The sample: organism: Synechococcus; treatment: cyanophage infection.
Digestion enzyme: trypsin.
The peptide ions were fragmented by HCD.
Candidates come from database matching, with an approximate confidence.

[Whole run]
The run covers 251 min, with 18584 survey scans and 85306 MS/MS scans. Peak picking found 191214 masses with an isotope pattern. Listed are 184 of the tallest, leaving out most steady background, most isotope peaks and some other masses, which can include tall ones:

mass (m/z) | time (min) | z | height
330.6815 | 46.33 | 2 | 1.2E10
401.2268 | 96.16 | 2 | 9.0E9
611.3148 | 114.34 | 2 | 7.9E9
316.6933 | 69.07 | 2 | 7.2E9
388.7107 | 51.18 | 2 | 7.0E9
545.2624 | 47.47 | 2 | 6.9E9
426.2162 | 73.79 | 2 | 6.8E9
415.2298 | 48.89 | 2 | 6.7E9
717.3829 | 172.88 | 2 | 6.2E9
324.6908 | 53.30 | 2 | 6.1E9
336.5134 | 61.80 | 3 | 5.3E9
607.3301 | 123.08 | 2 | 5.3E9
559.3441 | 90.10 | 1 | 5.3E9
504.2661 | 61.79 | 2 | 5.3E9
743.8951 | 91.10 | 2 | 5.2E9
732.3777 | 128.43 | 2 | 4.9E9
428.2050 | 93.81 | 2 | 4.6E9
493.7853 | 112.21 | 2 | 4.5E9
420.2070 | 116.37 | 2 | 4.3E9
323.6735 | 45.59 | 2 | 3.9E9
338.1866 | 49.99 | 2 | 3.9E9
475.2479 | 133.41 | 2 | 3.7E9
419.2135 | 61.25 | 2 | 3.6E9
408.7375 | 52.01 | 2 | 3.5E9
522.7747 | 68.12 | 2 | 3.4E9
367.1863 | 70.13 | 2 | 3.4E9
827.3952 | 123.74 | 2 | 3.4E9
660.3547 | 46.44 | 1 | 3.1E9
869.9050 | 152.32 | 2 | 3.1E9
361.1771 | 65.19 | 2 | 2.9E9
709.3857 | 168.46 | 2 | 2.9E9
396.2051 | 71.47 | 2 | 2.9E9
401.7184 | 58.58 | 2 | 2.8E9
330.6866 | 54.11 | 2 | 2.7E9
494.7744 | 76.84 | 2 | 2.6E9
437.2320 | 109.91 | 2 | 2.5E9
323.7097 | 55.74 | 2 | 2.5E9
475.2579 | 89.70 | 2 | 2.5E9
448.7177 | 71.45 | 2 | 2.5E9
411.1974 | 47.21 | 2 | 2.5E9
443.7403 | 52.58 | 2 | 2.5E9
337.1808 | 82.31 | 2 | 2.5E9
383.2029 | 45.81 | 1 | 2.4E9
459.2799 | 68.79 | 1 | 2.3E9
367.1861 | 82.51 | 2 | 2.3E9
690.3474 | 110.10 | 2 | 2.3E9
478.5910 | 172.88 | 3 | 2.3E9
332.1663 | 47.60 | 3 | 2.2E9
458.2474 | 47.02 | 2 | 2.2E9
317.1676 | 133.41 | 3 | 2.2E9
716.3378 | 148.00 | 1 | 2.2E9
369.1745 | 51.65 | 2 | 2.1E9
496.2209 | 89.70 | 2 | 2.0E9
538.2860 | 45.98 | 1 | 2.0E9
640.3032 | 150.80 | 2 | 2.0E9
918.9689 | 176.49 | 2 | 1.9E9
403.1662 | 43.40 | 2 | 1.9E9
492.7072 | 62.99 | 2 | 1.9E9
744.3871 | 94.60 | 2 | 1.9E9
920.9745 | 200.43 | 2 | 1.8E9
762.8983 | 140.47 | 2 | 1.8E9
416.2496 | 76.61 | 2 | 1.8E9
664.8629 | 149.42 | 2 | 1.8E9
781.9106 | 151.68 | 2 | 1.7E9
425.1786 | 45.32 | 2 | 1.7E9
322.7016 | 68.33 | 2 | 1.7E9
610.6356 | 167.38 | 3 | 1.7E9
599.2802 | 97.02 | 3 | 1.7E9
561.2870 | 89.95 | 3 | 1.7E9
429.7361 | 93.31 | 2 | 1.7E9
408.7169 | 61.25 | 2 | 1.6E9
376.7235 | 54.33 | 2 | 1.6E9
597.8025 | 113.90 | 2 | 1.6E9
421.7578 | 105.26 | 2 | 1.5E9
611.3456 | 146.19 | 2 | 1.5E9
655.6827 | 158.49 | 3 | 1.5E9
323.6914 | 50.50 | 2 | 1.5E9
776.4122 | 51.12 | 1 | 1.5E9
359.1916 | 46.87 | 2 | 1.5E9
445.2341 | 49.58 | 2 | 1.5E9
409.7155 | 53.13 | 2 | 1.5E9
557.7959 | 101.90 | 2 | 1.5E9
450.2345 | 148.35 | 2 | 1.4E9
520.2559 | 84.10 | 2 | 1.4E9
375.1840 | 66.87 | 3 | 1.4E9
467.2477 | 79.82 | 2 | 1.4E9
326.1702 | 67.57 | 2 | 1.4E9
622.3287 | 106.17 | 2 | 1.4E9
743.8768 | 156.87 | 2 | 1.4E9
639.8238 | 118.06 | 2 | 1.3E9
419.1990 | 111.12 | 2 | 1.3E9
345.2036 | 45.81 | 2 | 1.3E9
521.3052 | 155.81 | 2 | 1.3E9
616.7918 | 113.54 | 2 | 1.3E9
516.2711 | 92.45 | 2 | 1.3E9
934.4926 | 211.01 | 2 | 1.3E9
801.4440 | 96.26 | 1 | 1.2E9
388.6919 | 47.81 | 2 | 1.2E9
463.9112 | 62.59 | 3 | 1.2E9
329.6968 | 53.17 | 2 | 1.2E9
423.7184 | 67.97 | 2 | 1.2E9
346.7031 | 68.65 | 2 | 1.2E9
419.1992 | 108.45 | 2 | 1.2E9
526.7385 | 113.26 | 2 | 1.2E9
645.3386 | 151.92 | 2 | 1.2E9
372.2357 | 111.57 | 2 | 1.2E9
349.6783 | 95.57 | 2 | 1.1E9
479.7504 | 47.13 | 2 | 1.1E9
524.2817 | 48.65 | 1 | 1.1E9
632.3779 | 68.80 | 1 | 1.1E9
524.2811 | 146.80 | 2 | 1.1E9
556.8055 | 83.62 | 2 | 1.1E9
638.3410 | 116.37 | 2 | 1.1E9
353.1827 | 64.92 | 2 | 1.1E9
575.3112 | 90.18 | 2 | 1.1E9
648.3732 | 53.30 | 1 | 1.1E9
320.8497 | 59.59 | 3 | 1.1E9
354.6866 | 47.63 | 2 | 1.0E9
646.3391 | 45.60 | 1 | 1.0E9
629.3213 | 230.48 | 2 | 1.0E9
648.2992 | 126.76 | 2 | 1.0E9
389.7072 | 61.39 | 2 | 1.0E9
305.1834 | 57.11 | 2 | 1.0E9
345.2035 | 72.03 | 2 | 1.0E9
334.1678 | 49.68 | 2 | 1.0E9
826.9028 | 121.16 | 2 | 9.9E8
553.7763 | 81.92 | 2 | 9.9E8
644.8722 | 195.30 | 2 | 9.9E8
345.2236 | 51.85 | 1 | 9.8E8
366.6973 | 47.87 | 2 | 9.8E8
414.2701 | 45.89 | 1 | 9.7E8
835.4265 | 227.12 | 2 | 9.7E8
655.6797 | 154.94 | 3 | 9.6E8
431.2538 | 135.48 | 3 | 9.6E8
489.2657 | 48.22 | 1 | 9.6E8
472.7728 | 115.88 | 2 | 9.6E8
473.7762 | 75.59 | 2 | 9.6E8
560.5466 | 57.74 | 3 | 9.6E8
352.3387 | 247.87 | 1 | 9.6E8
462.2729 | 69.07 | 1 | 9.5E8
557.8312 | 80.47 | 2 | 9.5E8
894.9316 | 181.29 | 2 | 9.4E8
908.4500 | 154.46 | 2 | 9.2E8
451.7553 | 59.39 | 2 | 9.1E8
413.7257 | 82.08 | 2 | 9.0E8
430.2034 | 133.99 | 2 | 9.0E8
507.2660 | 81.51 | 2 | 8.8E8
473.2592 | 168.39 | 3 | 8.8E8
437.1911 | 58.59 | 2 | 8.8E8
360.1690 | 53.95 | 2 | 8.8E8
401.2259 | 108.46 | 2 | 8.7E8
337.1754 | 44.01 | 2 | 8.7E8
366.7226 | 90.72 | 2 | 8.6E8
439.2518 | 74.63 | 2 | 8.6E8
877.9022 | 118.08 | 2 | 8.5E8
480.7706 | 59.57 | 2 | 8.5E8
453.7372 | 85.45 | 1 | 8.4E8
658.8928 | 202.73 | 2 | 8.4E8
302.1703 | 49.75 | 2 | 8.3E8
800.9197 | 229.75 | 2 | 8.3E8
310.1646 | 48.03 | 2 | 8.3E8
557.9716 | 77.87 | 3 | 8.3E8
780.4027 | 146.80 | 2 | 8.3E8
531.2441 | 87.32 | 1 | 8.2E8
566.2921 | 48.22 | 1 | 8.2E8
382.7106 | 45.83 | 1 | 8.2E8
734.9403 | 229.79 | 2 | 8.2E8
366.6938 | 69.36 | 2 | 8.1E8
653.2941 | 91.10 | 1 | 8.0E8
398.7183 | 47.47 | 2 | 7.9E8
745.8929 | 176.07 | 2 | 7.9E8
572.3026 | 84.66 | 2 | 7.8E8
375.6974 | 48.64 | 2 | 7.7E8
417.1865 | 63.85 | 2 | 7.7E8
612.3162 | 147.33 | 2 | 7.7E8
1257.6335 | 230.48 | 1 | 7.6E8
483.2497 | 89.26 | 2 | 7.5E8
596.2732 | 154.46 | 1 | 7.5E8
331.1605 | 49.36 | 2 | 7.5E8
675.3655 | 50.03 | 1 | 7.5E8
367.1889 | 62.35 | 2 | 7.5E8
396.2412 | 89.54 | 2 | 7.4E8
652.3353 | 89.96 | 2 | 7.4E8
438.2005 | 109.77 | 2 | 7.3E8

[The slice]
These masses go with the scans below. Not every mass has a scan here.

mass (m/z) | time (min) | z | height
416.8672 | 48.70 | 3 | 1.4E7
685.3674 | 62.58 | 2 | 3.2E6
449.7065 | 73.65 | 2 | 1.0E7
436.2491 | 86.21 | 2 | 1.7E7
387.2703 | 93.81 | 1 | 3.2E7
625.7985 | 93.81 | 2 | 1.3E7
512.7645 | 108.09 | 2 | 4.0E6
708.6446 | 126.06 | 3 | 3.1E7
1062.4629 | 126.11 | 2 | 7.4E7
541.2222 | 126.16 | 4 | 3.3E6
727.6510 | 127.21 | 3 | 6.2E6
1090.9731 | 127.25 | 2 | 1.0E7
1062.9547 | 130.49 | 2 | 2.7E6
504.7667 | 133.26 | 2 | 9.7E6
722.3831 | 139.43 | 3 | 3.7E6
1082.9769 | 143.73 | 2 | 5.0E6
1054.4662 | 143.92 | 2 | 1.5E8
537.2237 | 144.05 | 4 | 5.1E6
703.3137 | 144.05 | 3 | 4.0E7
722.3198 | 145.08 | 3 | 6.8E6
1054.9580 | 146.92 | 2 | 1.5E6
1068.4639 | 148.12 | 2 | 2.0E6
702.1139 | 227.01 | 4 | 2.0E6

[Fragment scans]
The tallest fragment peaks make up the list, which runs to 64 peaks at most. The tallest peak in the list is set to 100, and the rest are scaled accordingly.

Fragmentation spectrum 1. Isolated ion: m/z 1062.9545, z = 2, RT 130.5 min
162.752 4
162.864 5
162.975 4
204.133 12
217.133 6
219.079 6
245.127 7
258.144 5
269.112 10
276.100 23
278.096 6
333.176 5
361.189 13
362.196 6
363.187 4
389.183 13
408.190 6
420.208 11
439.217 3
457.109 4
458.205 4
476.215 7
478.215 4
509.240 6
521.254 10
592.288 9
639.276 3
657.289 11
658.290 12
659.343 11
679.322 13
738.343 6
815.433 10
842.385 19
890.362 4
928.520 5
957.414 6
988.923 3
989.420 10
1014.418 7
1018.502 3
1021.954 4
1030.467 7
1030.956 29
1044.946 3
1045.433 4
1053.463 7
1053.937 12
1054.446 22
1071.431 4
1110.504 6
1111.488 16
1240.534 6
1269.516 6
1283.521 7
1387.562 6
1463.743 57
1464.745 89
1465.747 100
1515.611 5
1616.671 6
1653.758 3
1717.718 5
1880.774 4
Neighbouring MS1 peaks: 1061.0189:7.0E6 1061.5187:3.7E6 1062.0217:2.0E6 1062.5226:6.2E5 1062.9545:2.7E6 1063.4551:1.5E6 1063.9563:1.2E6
ID: FPYTTQM(ox)EGPN(deam)YSATSEGK
P(correct): 99%
Ions assigned: 204.13 y2 +GK | 333.18 y3 +E | 420.21 y4 +S | 521.25 y5 +T | 592.29 y6 +A | 679.32 y7 +S | 842.39 y8 +Y | 957.41 y9 +N(deam) | 1111.49 y11 +GP | 1240.53 y12 +E | 1387.56 y13 +M(ox) | 1515.61 y14 +Q | 1616.67 y15 +T | 1717.72 y16 +T | 1880.77 y17 +Y | 989.42 y18++ +P | 245.13 b2 +FP | 408.19 b3 +Y | 509.24 b4 +T | 738.34 b6 +TQ | 1014.42 b8 +M(ox)E | 1283.52 b11 +GPN(deam) | 217.13 a2 | 1030.96 precursor-CH4SO++ | 1054.45 precursor-NH3++

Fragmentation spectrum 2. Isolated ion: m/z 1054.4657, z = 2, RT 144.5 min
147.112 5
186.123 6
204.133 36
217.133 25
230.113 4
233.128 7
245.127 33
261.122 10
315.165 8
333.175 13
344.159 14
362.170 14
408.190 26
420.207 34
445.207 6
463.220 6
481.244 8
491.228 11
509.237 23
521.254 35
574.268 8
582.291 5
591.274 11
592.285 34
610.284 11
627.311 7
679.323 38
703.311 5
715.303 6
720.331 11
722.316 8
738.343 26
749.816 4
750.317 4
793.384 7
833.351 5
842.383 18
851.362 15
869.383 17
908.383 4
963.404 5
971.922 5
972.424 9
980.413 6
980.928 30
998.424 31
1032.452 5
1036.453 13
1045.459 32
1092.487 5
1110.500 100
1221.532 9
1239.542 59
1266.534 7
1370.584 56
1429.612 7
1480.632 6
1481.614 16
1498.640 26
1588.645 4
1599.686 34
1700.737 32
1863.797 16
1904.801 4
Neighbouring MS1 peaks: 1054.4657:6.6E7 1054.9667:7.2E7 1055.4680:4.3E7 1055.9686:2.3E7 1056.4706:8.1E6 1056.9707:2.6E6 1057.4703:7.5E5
Against scan 1, the neutral mass is about 16.98 Da lighter. Recurring here: that scan's b6, y2, y3, y4, y5, y6, y7 and y8. Shifted by that mass: scan 1's b11 to 1266.53, y13 to 1370.58, y14 to 1498.64, y15 to 1599.69, y16 to 1700.74.
ID: FPYTTQMEGPNYSATSEGK
P(correct): 99%
Ions assigned: 147.11 y1 +K | 204.13 y2 +G | 333.18 y3 +E | 420.21 y4 +S | 521.25 y5 +T | 592.29 y6 +A | 679.32 y7 +S | 842.38 y8 +Y | 1110.50 y11 +GPN | 1239.54 y12 +E | 1370.58 y13 +M | 1498.64 y14 +Q | 1599.69 y15 +T | 1700.74 y16 +T | 1863.80 y17 +Y | 980.93 y18++ +P | 245.13 b2 +FP | 408.19 b3 +Y | 509.24 b4 +T | 610.28 b5 +T | 738.34 b6 +Q | 869.38 b7 +M | 998.42 b8 +E | 1266.53 b11 +GPN | 1429.61 b12 +Y | 1904.80 b17 | 186.12 y2-H2O | 315.17 y3-H2O | 1036.45 y10-NH3 | 1092.49 y11-H2O | 1221.53 y12-H2O | 1480.63 y14-H2O | 1481.61 y14-NH3 | 971.92 y18-H2O++ | 972.42 y18-NH3++ | 491.23 b4-H2O | 720.33 b6-H2O | 980.41 b8-H2O | 217.13 a2 | 481.24 a4 | 582.29 a5 | 1045.46 precursor-H2O++ | 230.11 internal-TQ | 233.13 internal-PY-CO | 261.12 internal-PY | 344.16 internal-PYT-H2O | 362.17 internal-PYT | 463.22 internal-PYTT | 591.27 internal-PYTTQ | 722.32 internal-PYTTQM

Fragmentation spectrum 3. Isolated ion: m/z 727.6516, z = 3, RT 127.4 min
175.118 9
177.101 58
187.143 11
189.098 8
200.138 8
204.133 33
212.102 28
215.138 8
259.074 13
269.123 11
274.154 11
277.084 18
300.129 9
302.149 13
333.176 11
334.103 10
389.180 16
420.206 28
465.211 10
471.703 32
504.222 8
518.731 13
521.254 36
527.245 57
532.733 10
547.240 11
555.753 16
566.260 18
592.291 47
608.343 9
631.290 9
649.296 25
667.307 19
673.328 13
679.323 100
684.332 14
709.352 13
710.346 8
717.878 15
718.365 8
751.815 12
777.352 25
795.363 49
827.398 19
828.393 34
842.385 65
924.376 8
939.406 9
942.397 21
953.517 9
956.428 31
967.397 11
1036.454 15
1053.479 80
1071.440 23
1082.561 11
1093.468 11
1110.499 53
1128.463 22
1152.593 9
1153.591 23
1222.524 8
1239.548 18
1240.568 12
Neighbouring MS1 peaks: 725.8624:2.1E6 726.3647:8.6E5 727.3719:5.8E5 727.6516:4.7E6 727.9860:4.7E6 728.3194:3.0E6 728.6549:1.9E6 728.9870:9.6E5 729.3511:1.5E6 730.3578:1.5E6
Relative to scan 1, the neutral mass is about 56.04 Da heavier. Recurring here: that scan's y2, y3, y4, y5, y6, y7 and y8.
ID: (cam)-FPYTTQM(ox)EGPNYSATSEGK
P(correct): 60%
Ions assigned: 204.13 y2 +GK | 333.18 y3 +E | 420.21 y4 +S | 521.25 y5 +T | 592.29 y6 +A | 679.32 y7 +S | 842.39 y8 +Y | 956.43 y9 +N | 1053.48 y10 +P | 527.25 y10++ | 1110.50 y11 +G | 555.75 y11++ | 1239.55 y12 +E | 302.15 b2 +(cam)-FP | 465.21 b3 +Y | 566.26 b4 +T | 667.31 b5 +T | 795.36 b6 +Q | 942.40 b7 +M(ox) | 1071.44 b8 +E | 1128.46 b9 +G | 939.41 y9-NH3 | 1036.45 y10-NH3 | 518.73 y10-NH3++ | 1093.47 y11-NH3 | 547.24 y11-NH3++ | 1222.52 y12-NH3 | 649.30 b5-H2O | 777.35 b6-H2O | 177.10 a1 | 274.15 a2 | 212.10 internal-PN | 259.07 internal-M(ox)E-H2O | 269.12 internal-GPN | 277.08 internal-M(ox)E | 334.10 internal-M(ox)EG

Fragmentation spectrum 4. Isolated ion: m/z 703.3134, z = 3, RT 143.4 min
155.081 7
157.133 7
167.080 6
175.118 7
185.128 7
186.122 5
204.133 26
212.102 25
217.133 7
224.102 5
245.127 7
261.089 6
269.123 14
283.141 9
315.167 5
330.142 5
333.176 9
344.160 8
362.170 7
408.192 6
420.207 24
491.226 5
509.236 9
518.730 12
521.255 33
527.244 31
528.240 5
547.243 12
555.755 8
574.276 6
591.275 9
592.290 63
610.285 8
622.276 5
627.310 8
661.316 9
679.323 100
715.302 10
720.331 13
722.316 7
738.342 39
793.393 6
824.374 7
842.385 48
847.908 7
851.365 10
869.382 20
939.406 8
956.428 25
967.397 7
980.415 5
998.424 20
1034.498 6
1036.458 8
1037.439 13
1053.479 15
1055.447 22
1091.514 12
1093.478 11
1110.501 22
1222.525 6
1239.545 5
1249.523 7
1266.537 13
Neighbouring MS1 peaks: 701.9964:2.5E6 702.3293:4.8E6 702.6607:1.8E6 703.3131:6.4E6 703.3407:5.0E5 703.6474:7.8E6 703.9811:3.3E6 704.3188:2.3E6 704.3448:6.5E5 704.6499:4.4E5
The same neutral mass as scan 2, at another charge. Shared peaks include that scan's y3, y4, y5, y6, y7, y8, y11 and y12.
ID: FPYTTQMEGPNYSATSEGK
P(correct): 95%
Ions assigned: 204.13 y2 +GK | 333.18 y3 +E | 420.21 y4 +S | 521.26 y5 +T | 592.29 y6 +A | 679.32 y7 +S | 842.39 y8 +Y | 956.43 y9 +N | 1053.48 y10 +P | 527.24 y10++ | 1110.50 y11 +G | 555.76 y11++ | 1239.55 y12 +E | 245.13 b2 +FP | 408.19 b3 +Y | 509.24 b4 +T | 610.29 b5 +T | 738.34 b6 +Q | 869.38 b7 +M | 998.42 b8 +E | 1055.45 b9 +G | 1266.54 b11 +PN | 186.12 y2-H2O | 315.17 y3-H2O | 574.28 y6-H2O | 661.32 y7-H2O | 824.37 y8-H2O | 939.41 y9-NH3 | 1036.46 y10-NH3 | 518.73 y10-NH3++ | 1093.48 y11-NH3 | 547.24 y11-NH3++ | 1222.53 y12-NH3 | 491.23 b4-H2O | 720.33 b6-H2O | 851.37 b7-H2O | 980.42 b8-H2O | 1037.44 b9-H2O | 1249.52 b11-NH3 | 217.13 a2 | 155.08 internal-GP | 212.10 internal-PN | 261.09 internal-ME | 269.12 internal-GPN | 344.16 internal-PYT-H2O | 362.17 internal-PYT | 591.28 internal-PYTTQ | 722.32 internal-PYTTQM

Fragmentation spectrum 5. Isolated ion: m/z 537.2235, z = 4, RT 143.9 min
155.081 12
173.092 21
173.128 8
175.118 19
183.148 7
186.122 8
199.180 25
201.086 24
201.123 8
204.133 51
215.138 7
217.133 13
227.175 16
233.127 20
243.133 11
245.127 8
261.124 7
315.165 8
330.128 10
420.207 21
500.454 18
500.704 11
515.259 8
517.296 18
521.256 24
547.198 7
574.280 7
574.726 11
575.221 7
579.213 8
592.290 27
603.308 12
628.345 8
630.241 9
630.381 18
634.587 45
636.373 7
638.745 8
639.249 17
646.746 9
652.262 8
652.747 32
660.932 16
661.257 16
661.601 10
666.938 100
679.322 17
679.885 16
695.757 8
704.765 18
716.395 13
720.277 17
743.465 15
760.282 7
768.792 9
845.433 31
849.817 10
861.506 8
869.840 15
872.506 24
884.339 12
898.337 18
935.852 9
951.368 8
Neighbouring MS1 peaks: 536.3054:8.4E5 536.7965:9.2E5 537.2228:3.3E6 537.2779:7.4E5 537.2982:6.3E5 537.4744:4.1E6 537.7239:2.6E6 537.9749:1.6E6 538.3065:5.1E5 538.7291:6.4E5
Compared with scan 4, this peptide measures about 37.95 Da heavier. Recurring here: scan 4's b2, y2, y4, y5, y6 and y7.
ID: FPYTTQMEGPNYSATSEGK with a calcium ion in place of two protons (+37.947 Da); the site is not settled
P(correct): 90%
Ions assigned: 204.13 y2 +GK | 420.21 y4 +SE | 521.26 y5 +T | 592.29 y6 +A | 679.32 y7 +S | 639.25 y12++ | 704.77 y13++ +M | 768.79 y14++ +Q | 869.84 y16++ +TT | 951.37 y17++ +Y | 500.45 y18++++ +P | 245.13 b2 +FP | 186.12 y2-H2O | 315.17 y3-H2O | 574.28 y6-H2O | 630.24 y12-H2O++ | 695.76 y13-H2O++ | 760.28 y14-NH3++ | 217.13 a2 | 500.70 y18++++ isotope

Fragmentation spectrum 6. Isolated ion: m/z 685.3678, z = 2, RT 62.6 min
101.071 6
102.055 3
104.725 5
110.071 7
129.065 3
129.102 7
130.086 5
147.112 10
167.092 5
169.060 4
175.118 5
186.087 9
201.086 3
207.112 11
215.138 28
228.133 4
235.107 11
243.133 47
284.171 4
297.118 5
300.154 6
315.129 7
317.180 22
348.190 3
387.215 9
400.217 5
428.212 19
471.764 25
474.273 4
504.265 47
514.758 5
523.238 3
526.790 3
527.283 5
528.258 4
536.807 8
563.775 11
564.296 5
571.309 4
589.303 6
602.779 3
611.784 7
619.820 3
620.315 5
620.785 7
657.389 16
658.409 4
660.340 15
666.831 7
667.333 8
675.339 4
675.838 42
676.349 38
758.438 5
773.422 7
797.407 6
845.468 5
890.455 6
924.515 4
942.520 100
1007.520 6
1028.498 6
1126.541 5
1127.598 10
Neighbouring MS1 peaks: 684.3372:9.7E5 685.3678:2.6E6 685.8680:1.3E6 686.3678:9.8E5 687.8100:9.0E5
ID: LEGQPSTPEK(cam)VK
P(correct): 55%
Competing matches: LEGQPSTPE(cam)KVK (15%)
Ions assigned for the leading candidate: 147.11 y1 +K | 657.39 y5 | 758.44 y6 +T | 845.47 y7 +S | 942.52 y8 +P | 471.76 y8++ | 1127.60 y10 +GQ | 243.13 b2 +LE | 300.15 b3 +G | 428.21 b4 +Q | 129.10 y1-H2O | 130.09 y1-NH3 | 924.52 y8-H2O | 526.79 y9-H2O++ | 527.28 y9-NH3++ | 619.82 y11-H2O++ | 620.32 y11-NH3++ | 215.14 a2 | 400.22 a4 | 186.09 internal-GQ | 297.12 internal-EGQ-H2O | 315.13 internal-EGQ | 101.07 imm. Q | 102.06 imm. E

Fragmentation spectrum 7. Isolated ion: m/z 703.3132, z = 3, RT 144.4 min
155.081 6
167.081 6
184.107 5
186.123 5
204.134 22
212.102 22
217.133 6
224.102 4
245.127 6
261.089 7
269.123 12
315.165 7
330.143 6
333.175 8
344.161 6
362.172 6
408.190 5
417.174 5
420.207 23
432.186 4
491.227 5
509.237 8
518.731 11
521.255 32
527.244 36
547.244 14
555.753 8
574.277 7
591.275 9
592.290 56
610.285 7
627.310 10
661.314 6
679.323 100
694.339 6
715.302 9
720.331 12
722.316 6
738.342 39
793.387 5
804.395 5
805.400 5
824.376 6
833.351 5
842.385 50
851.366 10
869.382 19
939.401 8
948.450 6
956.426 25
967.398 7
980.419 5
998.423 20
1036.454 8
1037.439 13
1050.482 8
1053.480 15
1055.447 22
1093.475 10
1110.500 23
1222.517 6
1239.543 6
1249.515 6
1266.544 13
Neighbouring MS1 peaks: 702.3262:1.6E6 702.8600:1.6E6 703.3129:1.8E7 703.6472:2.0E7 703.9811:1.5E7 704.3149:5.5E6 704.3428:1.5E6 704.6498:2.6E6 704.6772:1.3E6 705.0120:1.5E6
The same precursor as scan 4. Shared peaks include that scan's y7, y8, y9, y10, y10++, y11, y11++ and y12.
ID: FPYTTQMEGPNYSATSEGK
P(correct): 95%
Ions assigned: 204.13 y2 +GK | 333.18 y3 +E | 420.21 y4 +S | 521.26 y5 +T | 592.29 y6 +A | 679.32 y7 +S | 842.39 y8 +Y | 956.43 y9 +N | 1053.48 y10 +P | 527.24 y10++ | 1110.50 y11 +G | 555.75 y11++ | 1239.54 y12 +E | 245.13 b2 +FP | 408.19 b3 +Y | 509.24 b4 +T | 610.29 b5 +T | 738.34 b6 +Q | 869.38 b7 +M | 998.42 b8 +E | 1055.45 b9 +G | 1266.54 b11 +PN | 186.12 y2-H2O | 315.17 y3-H2O | 574.28 y6-H2O | 661.31 y7-H2O | 824.38 y8-H2O | 939.40 y9-NH3 | 1036.45 y10-NH3 | 518.73 y10-NH3++ | 1093.48 y11-NH3 | 547.24 y11-NH3++ | 1222.52 y12-NH3 | 491.23 b4-H2O | 720.33 b6-H2O | 851.37 b7-H2O | 980.42 b8-H2O | 1037.44 b9-H2O | 1249.52 b11-NH3 | 217.13 a2 | 155.08 internal-GP | 184.11 internal-PN-CO | 212.10 internal-PN | 261.09 internal-ME | 269.12 internal-GPN | 344.16 internal-PYT-H2O | 362.17 internal-PYT | 432.19 internal-GPNY | 591.28 internal-PYTTQ | 722.32 internal-PYTTQM

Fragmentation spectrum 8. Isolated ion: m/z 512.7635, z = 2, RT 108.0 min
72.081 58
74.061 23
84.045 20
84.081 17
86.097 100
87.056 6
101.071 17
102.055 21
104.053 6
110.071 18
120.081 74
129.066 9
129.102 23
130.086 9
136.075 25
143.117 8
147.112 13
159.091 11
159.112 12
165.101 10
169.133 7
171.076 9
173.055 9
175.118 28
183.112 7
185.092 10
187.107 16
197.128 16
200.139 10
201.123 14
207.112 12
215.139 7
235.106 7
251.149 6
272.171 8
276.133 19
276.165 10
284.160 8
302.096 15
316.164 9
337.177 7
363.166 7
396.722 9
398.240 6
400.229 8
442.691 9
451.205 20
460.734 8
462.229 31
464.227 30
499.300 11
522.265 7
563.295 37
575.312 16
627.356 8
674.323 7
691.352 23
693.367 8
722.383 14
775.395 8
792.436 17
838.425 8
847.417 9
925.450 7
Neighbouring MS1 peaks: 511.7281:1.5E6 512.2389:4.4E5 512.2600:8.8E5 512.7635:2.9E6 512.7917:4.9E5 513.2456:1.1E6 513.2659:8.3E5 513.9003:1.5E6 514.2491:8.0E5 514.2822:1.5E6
ID: VSFQVAM(ox)AR
P(correct): 99%
Ions assigned: 175.12 y1 +R | 464.23 y4 +AM(ox)A | 563.30 y5 +V | 691.35 y6 +Q | 838.43 y7 +F | 925.45 y8 +S | 187.11 b2 +VS | 462.23 b4 +FQ | 400.23 y4-CH4SO | 499.30 y5-CH4SO | 627.36 y6-CH4SO | 674.32 y6-NH3 | 316.16 b3-H2O | 159.11 a2 | 363.17 internal-SFQ | 72.08 imm. V | 84.05 imm. Q-NH3 | 101.07 imm. Q | 104.05 imm. M | 120.08 imm. F

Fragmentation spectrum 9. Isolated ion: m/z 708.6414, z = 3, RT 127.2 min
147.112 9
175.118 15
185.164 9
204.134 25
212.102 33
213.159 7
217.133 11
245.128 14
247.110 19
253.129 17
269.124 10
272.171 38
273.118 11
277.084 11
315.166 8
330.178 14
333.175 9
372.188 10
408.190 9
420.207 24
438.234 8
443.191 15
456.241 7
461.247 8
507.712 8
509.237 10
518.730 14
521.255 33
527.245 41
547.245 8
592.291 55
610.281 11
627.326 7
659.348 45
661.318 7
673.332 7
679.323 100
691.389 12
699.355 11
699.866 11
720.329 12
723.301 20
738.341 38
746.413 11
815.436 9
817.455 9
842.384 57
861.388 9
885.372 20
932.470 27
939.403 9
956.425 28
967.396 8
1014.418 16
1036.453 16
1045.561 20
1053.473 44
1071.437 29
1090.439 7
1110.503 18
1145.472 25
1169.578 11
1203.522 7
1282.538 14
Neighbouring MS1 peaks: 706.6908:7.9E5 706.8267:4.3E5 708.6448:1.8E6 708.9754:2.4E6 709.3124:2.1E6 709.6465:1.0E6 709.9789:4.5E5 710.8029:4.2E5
Against scan 1, the neutral mass is about 0.99 Da lighter. The peaks in common include that scan's b8, y2, y3, y4, y5, y6, y7 and y8. Moved by the same mass: that scan's b11 to 1282.54, y9 to 956.43, y11 to 1110.50.
ID: FPYTTQM(ox)EGPNYSATSEGK
P(correct): 90%
Competing matches: PFYTTQM(ox)EGPNYSATSEGK (5%)
Ions assigned for the leading candidate: 147.11 y1 +K | 204.13 y2 +G | 333.18 y3 +E | 420.21 y4 +S | 521.26 y5 +T | 592.29 y6 +A | 679.32 y7 +S | 842.38 y8 +Y | 956.43 y9 +N | 1053.47 y10 +P | 527.25 y10++ | 1110.50 y11 +G | 245.13 b2 +FP | 408.19 b3 +Y | 509.24 b4 +T | 610.28 b5 +T | 738.34 b6 +Q | 885.37 b7 +M(ox) | 1014.42 b8 +E | 1071.44 b9 +G | 1282.54 b11 +PN | 315.17 y3-H2O | 661.32 y7-H2O | 939.40 y9-NH3 | 1036.45 y10-NH3 | 518.73 y10-NH3++ | 547.25 y11-NH3++ | 720.33 b6-H2O | 217.13 a2 | 212.10 internal-PN | 269.12 internal-GPN | 277.08 internal-M(ox)E

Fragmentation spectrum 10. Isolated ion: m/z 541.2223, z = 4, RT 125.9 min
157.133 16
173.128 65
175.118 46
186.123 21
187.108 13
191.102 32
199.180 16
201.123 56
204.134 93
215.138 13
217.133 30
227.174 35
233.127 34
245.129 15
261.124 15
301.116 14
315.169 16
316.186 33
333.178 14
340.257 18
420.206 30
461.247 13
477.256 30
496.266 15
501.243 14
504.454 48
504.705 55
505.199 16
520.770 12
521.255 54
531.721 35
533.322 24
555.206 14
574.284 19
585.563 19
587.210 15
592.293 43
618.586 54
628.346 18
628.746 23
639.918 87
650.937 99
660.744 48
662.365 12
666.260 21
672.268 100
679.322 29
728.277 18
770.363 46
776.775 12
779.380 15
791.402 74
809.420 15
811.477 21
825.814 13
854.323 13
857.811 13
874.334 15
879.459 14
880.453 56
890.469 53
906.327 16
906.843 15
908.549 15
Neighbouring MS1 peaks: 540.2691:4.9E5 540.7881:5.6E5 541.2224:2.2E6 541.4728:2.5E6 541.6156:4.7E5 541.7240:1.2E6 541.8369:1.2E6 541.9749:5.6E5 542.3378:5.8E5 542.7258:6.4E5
ID: FPYTTQM(ox)EGPNYSATSEGK + a calcium ion in place of two protons (+37.947 Da) (site open)
P(correct): 35%
Ions assigned: 204.13 y2 +GK | 333.18 y3 +E | 420.21 y4 +S | 521.26 y5 +T | 592.29 y6 +A | 679.32 y7 +S | 504.45 y18++++ | 245.13 b2 +FP | 186.12 y2-H2O | 187.11 y2-NH3 | 315.17 y3-H2O | 574.28 y6-H2O | 217.13 a2 | 504.71 y18++++ isotope

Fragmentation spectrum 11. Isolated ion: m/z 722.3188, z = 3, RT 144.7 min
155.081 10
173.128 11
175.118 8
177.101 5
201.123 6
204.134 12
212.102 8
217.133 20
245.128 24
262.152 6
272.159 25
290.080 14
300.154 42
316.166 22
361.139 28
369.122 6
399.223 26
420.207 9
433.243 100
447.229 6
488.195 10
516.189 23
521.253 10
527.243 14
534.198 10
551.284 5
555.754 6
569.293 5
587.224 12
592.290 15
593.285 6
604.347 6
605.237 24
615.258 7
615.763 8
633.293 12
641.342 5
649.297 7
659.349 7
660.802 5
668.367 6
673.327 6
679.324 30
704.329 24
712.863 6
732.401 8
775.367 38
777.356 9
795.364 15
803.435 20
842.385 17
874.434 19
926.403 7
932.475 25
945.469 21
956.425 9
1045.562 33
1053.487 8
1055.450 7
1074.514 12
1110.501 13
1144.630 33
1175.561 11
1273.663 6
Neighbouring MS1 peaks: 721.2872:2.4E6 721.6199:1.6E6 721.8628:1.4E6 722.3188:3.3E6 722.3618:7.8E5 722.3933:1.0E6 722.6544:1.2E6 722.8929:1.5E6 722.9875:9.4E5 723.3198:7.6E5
ID: none found

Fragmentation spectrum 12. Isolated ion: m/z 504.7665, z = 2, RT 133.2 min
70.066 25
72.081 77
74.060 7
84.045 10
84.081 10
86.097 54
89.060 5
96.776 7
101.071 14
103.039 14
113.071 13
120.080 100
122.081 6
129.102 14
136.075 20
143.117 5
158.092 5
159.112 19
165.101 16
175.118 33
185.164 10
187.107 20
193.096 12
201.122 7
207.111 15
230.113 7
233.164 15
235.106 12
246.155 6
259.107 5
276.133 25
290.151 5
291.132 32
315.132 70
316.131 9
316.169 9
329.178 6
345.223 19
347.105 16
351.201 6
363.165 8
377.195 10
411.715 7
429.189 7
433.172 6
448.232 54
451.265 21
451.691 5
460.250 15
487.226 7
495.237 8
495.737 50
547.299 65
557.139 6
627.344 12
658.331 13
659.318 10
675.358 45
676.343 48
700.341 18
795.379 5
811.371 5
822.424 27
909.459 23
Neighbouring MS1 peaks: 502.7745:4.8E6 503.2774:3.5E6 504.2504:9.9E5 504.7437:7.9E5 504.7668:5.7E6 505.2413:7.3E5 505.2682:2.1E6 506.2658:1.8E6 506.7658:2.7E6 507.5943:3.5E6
Relative to scan 8, the neutral mass is about 15.99 Da lighter. Shared peaks include that scan's b2 and y1. Shifted by that mass: that scan's y4 to 448.23, y5 to 547.30, y6 to 675.36, y7 to 822.42, y8 to 909.46.
ID: VSFQVAMAR
P(correct): 99%
Ions assigned: 175.12 y1 +R | 246.16 y2 +A | 377.20 y3 +M | 448.23 y4 +A | 547.30 y5 +V | 675.36 y6 +Q | 822.42 y7 +F | 411.72 y7++ | 909.46 y8 +S | 187.11 b2 +VS | 158.09 y1-NH3 | 658.33 y6-NH3 | 159.11 a2 | 207.11 internal-SF-CO | 235.11 internal-SF | 276.13 internal-FQ | 363.17 internal-SFQ | 72.08 imm. V | 84.05 imm. Q-NH3 | 101.07 imm. Q | 120.08 imm. F

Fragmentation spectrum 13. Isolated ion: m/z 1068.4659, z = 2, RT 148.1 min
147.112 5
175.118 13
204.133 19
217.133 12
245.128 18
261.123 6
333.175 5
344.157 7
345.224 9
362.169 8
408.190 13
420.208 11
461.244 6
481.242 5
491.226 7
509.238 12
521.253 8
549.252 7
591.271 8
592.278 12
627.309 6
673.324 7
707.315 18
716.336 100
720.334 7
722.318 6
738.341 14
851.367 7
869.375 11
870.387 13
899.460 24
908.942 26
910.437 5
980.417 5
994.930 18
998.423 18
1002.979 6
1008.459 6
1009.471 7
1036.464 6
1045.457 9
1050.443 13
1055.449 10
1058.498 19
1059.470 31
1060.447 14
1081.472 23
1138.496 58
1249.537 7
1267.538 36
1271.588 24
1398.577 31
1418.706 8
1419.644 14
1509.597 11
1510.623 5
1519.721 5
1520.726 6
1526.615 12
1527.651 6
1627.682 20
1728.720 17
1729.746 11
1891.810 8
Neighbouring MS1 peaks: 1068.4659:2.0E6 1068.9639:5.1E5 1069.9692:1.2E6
Compared with scan 4, the neutral mass is about 28.00 Da heavier. Shared peaks include that scan's b6, b7, b8, b9, y2, y3, y4 and y5. Moved by the same mass: scan 4's y7 to 707.32, y8 to 870.39, y10 to 1081.47, y11 to 1138.50, y12 to 1267.54.
ID: FPYTTQMEGPNYS(fo)ATSEGK
P(correct): 70%
Competing matches: FPYTTQMEGPNYSAT(fo)SEGK (20%)
Ions assigned for the leading candidate: 147.11 y1 +K | 204.13 y2 +G | 333.18 y3 +E | 420.21 y4 +S | 521.25 y5 +T | 707.32 y7 +S(fo)A | 870.39 y8 +Y | 1081.47 y10 +PN | 1138.50 y11 +G | 1267.54 y12 +E | 1398.58 y13 +M | 1627.68 y15 +TQ | 1728.72 y16 +T | 1891.81 y17 +Y | 994.93 y18++ +P | 245.13 b2 +FP | 408.19 b3 +Y | 509.24 b4 +T | 738.34 b6 +TQ | 869.38 b7 +M | 998.42 b8 +E | 1055.45 b9 +G | 1509.60 y14-NH3 | 491.23 b4-H2O | 592.28 b5-H2O | 720.33 b6-H2O | 851.37 b7-H2O | 980.42 b8-H2O | 217.13 a2 | 481.24 a4 | 261.12 internal-PY | 344.16 internal-PYT-H2O | 362.17 internal-PYT | 591.27 internal-PYTTQ | 722.32 internal-PYTTQM

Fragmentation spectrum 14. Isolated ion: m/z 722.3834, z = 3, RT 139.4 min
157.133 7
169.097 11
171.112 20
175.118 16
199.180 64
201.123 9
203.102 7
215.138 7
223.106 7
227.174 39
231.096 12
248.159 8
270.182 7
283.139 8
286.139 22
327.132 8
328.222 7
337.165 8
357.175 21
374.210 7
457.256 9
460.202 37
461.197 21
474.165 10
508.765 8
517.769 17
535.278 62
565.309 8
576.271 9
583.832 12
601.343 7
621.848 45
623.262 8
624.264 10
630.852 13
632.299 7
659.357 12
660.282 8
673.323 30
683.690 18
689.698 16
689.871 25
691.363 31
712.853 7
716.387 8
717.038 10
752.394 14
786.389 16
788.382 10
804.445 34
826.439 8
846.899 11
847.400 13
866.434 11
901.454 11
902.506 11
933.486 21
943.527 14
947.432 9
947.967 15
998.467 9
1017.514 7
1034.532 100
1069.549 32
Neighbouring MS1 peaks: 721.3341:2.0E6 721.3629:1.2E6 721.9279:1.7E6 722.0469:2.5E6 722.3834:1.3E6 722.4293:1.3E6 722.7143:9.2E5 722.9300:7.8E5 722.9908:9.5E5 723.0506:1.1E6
ID: IRDEALLAAGRPDLC(cam)SPGRP via the M+1 peak
P(correct): 60%
Ions assigned: 786.39 y7 | 998.47 y9 +PD | 947.97 y18++ | 583.83 b11++ | 689.87 b13++ +PD | 1017.51 y19-NH3++

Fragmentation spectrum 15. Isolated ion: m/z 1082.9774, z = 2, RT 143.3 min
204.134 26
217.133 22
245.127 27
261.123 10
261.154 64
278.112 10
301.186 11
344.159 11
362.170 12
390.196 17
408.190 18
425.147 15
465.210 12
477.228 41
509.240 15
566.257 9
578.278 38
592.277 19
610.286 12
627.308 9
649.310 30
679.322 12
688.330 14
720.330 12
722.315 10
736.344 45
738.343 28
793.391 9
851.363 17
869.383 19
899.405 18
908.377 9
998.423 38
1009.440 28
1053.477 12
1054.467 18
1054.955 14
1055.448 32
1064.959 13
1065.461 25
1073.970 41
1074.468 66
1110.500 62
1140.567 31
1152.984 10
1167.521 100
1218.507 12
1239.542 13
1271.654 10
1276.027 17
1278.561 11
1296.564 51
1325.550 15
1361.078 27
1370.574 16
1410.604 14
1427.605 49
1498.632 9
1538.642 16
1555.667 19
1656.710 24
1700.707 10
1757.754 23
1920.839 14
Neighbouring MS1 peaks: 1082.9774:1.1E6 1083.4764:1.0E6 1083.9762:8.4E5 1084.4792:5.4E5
Compared with scan 4, this peptide measures about 57.02 Da heavier. Shared peaks include scan 4's b2, b3, b4, b5, b6, b7, b8 and b9. Shifted by that mass: scan 4's y2 to 261.15, y3 to 390.20, y4 to 477.23, y5 to 578.28, y6 to 649.31.
ID: FPYTTQMEGPNYSATSEGK(cam)
P(correct): 70%
Ions assigned: 204.13 y1 +K(cam) | 261.15 y2 +G | 390.20 y3 +E | 477.23 y4 +S | 578.28 y5 +T | 649.31 y6 +A | 736.34 y7 +S | 899.41 y8 +Y | 1110.50 y10 +PN | 1167.52 y11 +G | 1296.56 y12 +E | 1427.61 y13 +M | 1555.67 y14 +Q | 1656.71 y15 +T | 1757.75 y16 +T | 1009.44 y18++ +PY | 245.13 b2 +FP | 408.19 b3 +Y | 509.24 b4 +T | 610.29 b5 +T | 738.34 b6 +Q | 869.38 b7 +M | 998.42 b8 +E | 1055.45 b9 +G | 1278.56 y12-H2O | 1538.64 y14-NH3 | 592.28 b5-H2O | 720.33 b6-H2O | 1498.63 b13-H2O | 217.13 a2 | 1073.97 precursor-H2O++ | 1074.47 precursor-NH3++ | 261.12 internal-PY | 278.11 internal-NY | 344.16 internal-PYT-H2O | 362.17 internal-PYT | 722.32 internal-PYTTQM

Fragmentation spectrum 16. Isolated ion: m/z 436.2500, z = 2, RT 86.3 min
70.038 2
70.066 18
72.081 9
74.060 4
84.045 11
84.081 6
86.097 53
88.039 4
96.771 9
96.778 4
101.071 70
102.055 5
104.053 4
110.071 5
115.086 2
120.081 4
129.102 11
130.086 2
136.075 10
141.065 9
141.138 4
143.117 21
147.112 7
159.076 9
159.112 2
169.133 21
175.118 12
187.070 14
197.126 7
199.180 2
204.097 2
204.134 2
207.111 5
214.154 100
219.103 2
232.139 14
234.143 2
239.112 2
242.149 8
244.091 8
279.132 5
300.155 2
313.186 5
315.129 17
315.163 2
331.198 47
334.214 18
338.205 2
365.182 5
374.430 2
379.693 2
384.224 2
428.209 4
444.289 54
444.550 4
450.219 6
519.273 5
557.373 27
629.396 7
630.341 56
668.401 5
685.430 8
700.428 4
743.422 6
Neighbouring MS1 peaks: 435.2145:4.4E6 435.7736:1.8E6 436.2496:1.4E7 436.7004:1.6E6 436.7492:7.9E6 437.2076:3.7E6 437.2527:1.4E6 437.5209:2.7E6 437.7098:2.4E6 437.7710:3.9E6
ID: (cam)-AIGELPSK
P(correct): 85%
Ions assigned: 147.11 y1 +K | 234.14 y2 +S | 331.20 y3 +P | 630.34 y6 +GEL | 743.42 y7 +I | 242.15 b2 +(cam)-AI | 428.21 b4 +GE | 129.10 y1-H2O | 130.09 y1-NH3 | 313.19 y3-H2O | 101.07 a1 | 214.15 a2 | 159.08 internal-GE-CO | 187.07 internal-GE | 300.16 internal-IGE | 70.07 imm. P | 84.05 imm. E-H2O | 84.08 imm. K-NH3 | 86.10 imm. L/I | 102.06 imm. E

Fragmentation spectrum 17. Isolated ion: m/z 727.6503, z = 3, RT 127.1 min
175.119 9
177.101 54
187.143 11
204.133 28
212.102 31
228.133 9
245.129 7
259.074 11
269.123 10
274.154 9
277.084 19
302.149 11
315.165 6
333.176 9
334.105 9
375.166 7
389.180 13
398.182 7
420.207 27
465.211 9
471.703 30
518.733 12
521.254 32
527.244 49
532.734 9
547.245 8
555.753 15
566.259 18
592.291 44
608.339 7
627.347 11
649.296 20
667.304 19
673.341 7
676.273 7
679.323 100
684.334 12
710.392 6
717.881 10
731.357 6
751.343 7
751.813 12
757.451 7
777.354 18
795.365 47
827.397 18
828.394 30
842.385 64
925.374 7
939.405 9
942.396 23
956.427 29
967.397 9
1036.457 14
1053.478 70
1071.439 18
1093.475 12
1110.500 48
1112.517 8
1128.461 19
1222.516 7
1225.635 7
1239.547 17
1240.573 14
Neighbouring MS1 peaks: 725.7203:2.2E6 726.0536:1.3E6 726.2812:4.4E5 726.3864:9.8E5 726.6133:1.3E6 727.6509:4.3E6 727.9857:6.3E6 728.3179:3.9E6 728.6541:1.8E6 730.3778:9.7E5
Against scan 9, this peptide measures about 57.03 Da heavier. The peaks in common include that scan's y5, y6, y7, y8, y9, y10, y10++ and y11. Shifted by that mass: that scan's b2 to 302.15, b3 to 465.21, b4 to 566.26, b5 to 667.30, b6 to 795.37.
ID: (cam)-FPYTTQM(ox)EGPNYSATSEGK
P(correct): 60%
Ions assigned: 204.13 y2 +GK | 333.18 y3 +E | 420.21 y4 +S | 521.25 y5 +T | 592.29 y6 +A | 679.32 y7 +S | 842.39 y8 +Y | 956.43 y9 +N | 1053.48 y10 +P | 527.24 y10++ | 1110.50 y11 +G | 555.75 y11++ | 1239.55 y12 +E | 302.15 b2 +(cam)-FP | 465.21 b3 +Y | 566.26 b4 +T | 667.30 b5 +T | 795.37 b6 +Q | 942.40 b7 +M(ox) | 1071.44 b8 +E | 1128.46 b9 +G | 315.17 y3-H2O | 939.41 y9-NH3 | 1036.46 y10-NH3 | 518.73 y10-NH3++ | 1093.48 y11-NH3 | 547.25 y11-NH3++ | 1222.52 y12-NH3 | 649.30 b5-H2O | 777.35 b6-H2O | 925.37 b7-NH3 | 177.10 a1 | 274.15 a2 | 212.10 internal-PN | 259.07 internal-M(ox)E-H2O | 269.12 internal-GPN | 277.08 internal-M(ox)E | 334.11 internal-M(ox)EG | 375.17 internal-PNY

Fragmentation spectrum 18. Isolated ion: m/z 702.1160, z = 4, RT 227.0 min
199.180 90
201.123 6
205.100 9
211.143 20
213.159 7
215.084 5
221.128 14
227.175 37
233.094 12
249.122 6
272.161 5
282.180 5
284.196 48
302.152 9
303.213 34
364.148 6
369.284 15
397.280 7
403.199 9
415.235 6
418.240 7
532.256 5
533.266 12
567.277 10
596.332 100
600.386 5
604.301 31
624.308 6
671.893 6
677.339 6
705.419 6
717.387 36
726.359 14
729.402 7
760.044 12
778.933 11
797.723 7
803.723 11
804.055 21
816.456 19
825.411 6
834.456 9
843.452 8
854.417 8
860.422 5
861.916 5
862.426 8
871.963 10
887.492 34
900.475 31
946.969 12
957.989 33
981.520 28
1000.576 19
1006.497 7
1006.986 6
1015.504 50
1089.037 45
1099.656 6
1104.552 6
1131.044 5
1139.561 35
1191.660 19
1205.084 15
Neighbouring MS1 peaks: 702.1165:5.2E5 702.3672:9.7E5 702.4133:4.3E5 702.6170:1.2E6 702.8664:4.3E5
ID: unidentified

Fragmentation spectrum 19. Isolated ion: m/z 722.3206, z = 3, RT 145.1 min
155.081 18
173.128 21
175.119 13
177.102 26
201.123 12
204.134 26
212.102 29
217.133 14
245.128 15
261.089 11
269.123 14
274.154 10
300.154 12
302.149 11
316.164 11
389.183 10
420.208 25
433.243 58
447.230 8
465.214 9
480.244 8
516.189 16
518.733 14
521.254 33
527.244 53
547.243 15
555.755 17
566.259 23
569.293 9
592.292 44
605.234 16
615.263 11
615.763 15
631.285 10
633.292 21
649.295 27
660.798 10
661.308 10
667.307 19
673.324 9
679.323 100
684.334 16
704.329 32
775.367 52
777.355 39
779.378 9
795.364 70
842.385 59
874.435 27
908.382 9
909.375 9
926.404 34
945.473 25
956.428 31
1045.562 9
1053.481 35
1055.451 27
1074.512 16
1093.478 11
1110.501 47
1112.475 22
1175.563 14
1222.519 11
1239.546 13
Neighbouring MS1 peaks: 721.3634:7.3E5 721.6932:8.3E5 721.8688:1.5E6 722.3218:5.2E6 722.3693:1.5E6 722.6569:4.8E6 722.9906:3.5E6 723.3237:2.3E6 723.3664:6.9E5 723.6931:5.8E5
Compared with scan 4, this peptide measures about 57.02 Da heavier. Recurring here: that scan's y7, y8, y9, y10, y10++, y11, y11++ and y12. Shifted by that mass: scan 4's b2 to 302.15, b3 to 465.21, b4 to 566.26, b5 to 667.31, b6 to 795.36.
ID: (cam)-FPYTTQMEGPNYSATSEGK
P(correct): 60%
Ions assigned: 204.13 y2 +GK | 420.21 y4 +SE | 521.25 y5 +T | 592.29 y6 +A | 679.32 y7 +S | 842.39 y8 +Y | 956.43 y9 +N | 1053.48 y10 +P | 527.24 y10++ | 1110.50 y11 +G | 555.76 y11++ | 1239.55 y12 +E | 302.15 b2 +(cam)-FP | 465.21 b3 +Y | 566.26 b4 +T | 667.31 b5 +T | 795.36 b6 +Q | 926.40 b7 +M | 1055.45 b8 +E | 1112.48 b9 +G | 661.31 y7-H2O | 518.73 y10-NH3++ | 1093.48 y11-NH3 | 547.24 y11-NH3++ | 1222.52 y12-NH3 | 649.30 b5-H2O | 777.36 b6-H2O | 909.38 b7-NH3 | 177.10 a1 | 274.15 a2 | 155.08 internal-GP | 212.10 internal-PN | 261.09 internal-ME | 269.12 internal-GPN

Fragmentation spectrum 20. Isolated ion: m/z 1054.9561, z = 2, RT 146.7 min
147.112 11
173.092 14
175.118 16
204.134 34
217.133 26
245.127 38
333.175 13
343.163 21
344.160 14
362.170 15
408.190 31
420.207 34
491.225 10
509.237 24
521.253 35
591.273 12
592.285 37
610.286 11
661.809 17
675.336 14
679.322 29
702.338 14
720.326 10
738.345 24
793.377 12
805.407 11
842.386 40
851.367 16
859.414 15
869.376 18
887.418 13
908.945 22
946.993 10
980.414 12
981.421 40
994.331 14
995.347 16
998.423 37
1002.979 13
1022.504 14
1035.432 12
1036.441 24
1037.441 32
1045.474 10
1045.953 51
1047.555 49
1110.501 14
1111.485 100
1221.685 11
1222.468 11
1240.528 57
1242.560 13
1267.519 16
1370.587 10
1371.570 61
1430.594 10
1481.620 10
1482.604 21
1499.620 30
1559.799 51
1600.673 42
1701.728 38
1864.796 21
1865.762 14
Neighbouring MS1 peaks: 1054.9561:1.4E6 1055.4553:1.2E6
Against scan 4, this peptide measures about 0.98 Da heavier. Recurring here: that scan's b8, y2, y3, y4, y5, y6, y7 and y8. Shifted by that mass: scan 4's b11 to 1267.52, y11 to 1111.49, y12 to 1240.53.
ID: FPYTTQMEGPN(deam)YSATSEGK
P(correct): 98%
Ions assigned: 147.11 y1 +K | 204.13 y2 +G | 333.18 y3 +E | 420.21 y4 +S | 521.25 y5 +T | 592.29 y6 +A | 679.32 y7 +S | 842.39 y8 +Y | 1111.49 y11 +GPN(deam) | 1240.53 y12 +E | 1371.57 y13 +M | 1499.62 y14 +Q | 1600.67 y15 +T | 1701.73 y16 +T | 851.37 y16++ | 1864.80 y17 +Y | 981.42 y18++ +P | 245.13 b2 +FP | 408.19 b3 +Y | 509.24 b4 +T | 610.29 b5 +T | 738.35 b6 +Q | 869.38 b7 +M | 998.42 b8 +E | 1267.52 b11 +GPN(deam) | 1430.59 b12 +Y | 1481.62 y14-H2O | 1482.60 y14-NH3 | 491.23 b4-H2O | 720.33 b6-H2O | 980.41 b8-H2O | 1037.44 b9-H2O | 217.13 a2 | 1045.95 precursor-H2O++ | 173.09 internal-AT | 344.16 internal-PYT-H2O | 362.17 internal-PYT | 591.27 internal-PYTTQ

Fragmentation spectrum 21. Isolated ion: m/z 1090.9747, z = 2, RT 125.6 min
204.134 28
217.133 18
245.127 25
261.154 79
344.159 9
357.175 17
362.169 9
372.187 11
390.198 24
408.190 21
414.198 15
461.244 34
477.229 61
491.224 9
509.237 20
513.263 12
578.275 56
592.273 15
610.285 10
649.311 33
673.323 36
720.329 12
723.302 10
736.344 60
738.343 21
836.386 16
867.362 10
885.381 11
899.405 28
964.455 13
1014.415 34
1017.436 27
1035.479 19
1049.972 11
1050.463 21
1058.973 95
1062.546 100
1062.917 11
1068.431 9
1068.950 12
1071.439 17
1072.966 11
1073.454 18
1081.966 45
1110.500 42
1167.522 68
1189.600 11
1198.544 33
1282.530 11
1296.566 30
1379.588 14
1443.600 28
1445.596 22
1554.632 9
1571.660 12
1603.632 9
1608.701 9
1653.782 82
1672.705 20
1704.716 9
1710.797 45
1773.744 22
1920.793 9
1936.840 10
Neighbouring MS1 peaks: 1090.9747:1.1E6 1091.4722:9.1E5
ID: no reliable match

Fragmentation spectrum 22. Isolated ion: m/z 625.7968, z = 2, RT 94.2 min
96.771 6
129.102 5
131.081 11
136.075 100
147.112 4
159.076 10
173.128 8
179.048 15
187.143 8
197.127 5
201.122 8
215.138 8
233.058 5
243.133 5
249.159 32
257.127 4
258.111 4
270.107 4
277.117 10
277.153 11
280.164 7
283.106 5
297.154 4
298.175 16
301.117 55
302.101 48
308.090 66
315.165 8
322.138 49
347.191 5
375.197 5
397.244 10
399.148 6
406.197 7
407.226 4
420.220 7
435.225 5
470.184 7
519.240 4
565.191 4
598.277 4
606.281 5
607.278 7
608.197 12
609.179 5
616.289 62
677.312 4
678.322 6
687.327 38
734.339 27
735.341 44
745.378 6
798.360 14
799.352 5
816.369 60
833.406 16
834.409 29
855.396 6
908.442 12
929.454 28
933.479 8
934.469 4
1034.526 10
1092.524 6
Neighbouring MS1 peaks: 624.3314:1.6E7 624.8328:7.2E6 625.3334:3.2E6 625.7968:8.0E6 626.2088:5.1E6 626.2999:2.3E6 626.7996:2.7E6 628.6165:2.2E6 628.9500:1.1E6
ID: SAYIEAPGDEAK
P(correct): 99%
Ions assigned: 147.11 y1 +K | 347.19 y3 +EA | 519.24 y5 +GD | 616.29 y6 +P | 687.33 y7 +A | 816.37 y8 +E | 929.45 y9 +I | 1092.52 y10 +Y | 159.08 b2 +SA | 322.14 b3 +Y | 435.23 b4 +I | 129.10 y1-H2O | 201.12 y2-NH3 | 598.28 y6-H2O | 798.36 y8-H2O | 131.08 a2 | 407.23 a4 | 215.14 internal-IE-CO | 243.13 internal-IE | 249.16 internal-YI-CO | 270.11 internal-PGD | 277.15 internal-YI | 399.15 internal-PGDE | 406.20 internal-YIE | 470.18 internal-PGDEA | 136.08 imm. Y

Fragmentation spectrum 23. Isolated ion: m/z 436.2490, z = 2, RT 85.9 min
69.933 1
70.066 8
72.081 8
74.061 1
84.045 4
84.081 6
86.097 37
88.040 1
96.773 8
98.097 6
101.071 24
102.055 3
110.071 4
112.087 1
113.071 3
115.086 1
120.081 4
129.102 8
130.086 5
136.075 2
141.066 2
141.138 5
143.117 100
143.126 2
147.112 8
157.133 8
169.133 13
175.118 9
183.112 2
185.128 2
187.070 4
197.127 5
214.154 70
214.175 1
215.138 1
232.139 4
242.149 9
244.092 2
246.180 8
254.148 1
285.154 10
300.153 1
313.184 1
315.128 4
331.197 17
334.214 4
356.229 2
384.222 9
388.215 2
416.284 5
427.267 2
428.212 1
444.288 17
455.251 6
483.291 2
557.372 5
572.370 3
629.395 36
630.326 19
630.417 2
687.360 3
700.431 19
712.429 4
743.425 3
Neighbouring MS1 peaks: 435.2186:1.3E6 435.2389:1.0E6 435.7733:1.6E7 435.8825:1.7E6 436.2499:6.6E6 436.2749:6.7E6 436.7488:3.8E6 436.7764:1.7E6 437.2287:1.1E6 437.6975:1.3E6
ID: (cam)-AIGELPSK
P(correct): 45%
Competing matches: AIGE(cam)LPSK (10%)
Ions assigned for the leading candidate: 147.11 y1 +K | 331.20 y3 +PS | 743.43 y7 | 242.15 b2 +(cam)-AI | 428.21 b4 +GE | 129.10 y1-H2O | 130.09 y1-NH3 | 313.18 y3-H2O | 101.07 a1 | 214.15 a2 | 300.15 internal-IGE | 70.07 imm. P | 84.05 imm. E-H2O | 84.08 imm. K-NH3 | 86.10 imm. L/I | 102.06 imm. E

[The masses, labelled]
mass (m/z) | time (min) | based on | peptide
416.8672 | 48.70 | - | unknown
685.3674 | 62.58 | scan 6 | LEGQPSTPEK(cam)VK (uncertain)
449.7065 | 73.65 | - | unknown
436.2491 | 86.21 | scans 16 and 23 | (cam)-AIGELPSK
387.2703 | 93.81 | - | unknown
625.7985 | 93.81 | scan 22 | SAYIEAPGDEAK
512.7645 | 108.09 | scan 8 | VSFQVAM(ox)AR
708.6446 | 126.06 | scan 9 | FPYTTQM(ox)EGPNYSATSEGK
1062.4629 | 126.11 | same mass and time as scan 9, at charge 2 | FPYTTQM(ox)EGPNYSATSEGK
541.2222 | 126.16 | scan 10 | FPYTTQM(ox)EGPNYSATSEGK with a calcium ion in place of two protons (+37.947 Da); the site is not settled (only a guess)
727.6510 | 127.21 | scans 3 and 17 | (cam)-FPYTTQM(ox)EGPNYSATSEGK (uncertain)
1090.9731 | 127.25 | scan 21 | unknown
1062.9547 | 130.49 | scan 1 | FPYTTQM(ox)EGPN(deam)YSATSEGK
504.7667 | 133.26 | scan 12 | VSFQVAMAR
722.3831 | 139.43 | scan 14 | IRDEALLAAGRPDLC(cam)SPGRP via the M+1 peak (uncertain)
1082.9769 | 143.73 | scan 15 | FPYTTQMEGPNYSATSEGK(cam) (uncertain)
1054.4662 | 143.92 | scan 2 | FPYTTQMEGPNYSATSEGK
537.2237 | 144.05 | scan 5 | FPYTTQMEGPNYSATSEGK plus a calcium ion in place of two protons (+37.947 Da), site not determined
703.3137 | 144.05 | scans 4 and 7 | FPYTTQMEGPNYSATSEGK
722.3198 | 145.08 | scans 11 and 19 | (cam)-FPYTTQMEGPNYSATSEGK (uncertain)
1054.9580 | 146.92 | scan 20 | FPYTTQMEGPN(deam)YSATSEGK
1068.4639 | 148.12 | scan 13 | FPYTTQMEGPNYS(fo)ATSEGK (site uncertain)
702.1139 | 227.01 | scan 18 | unknown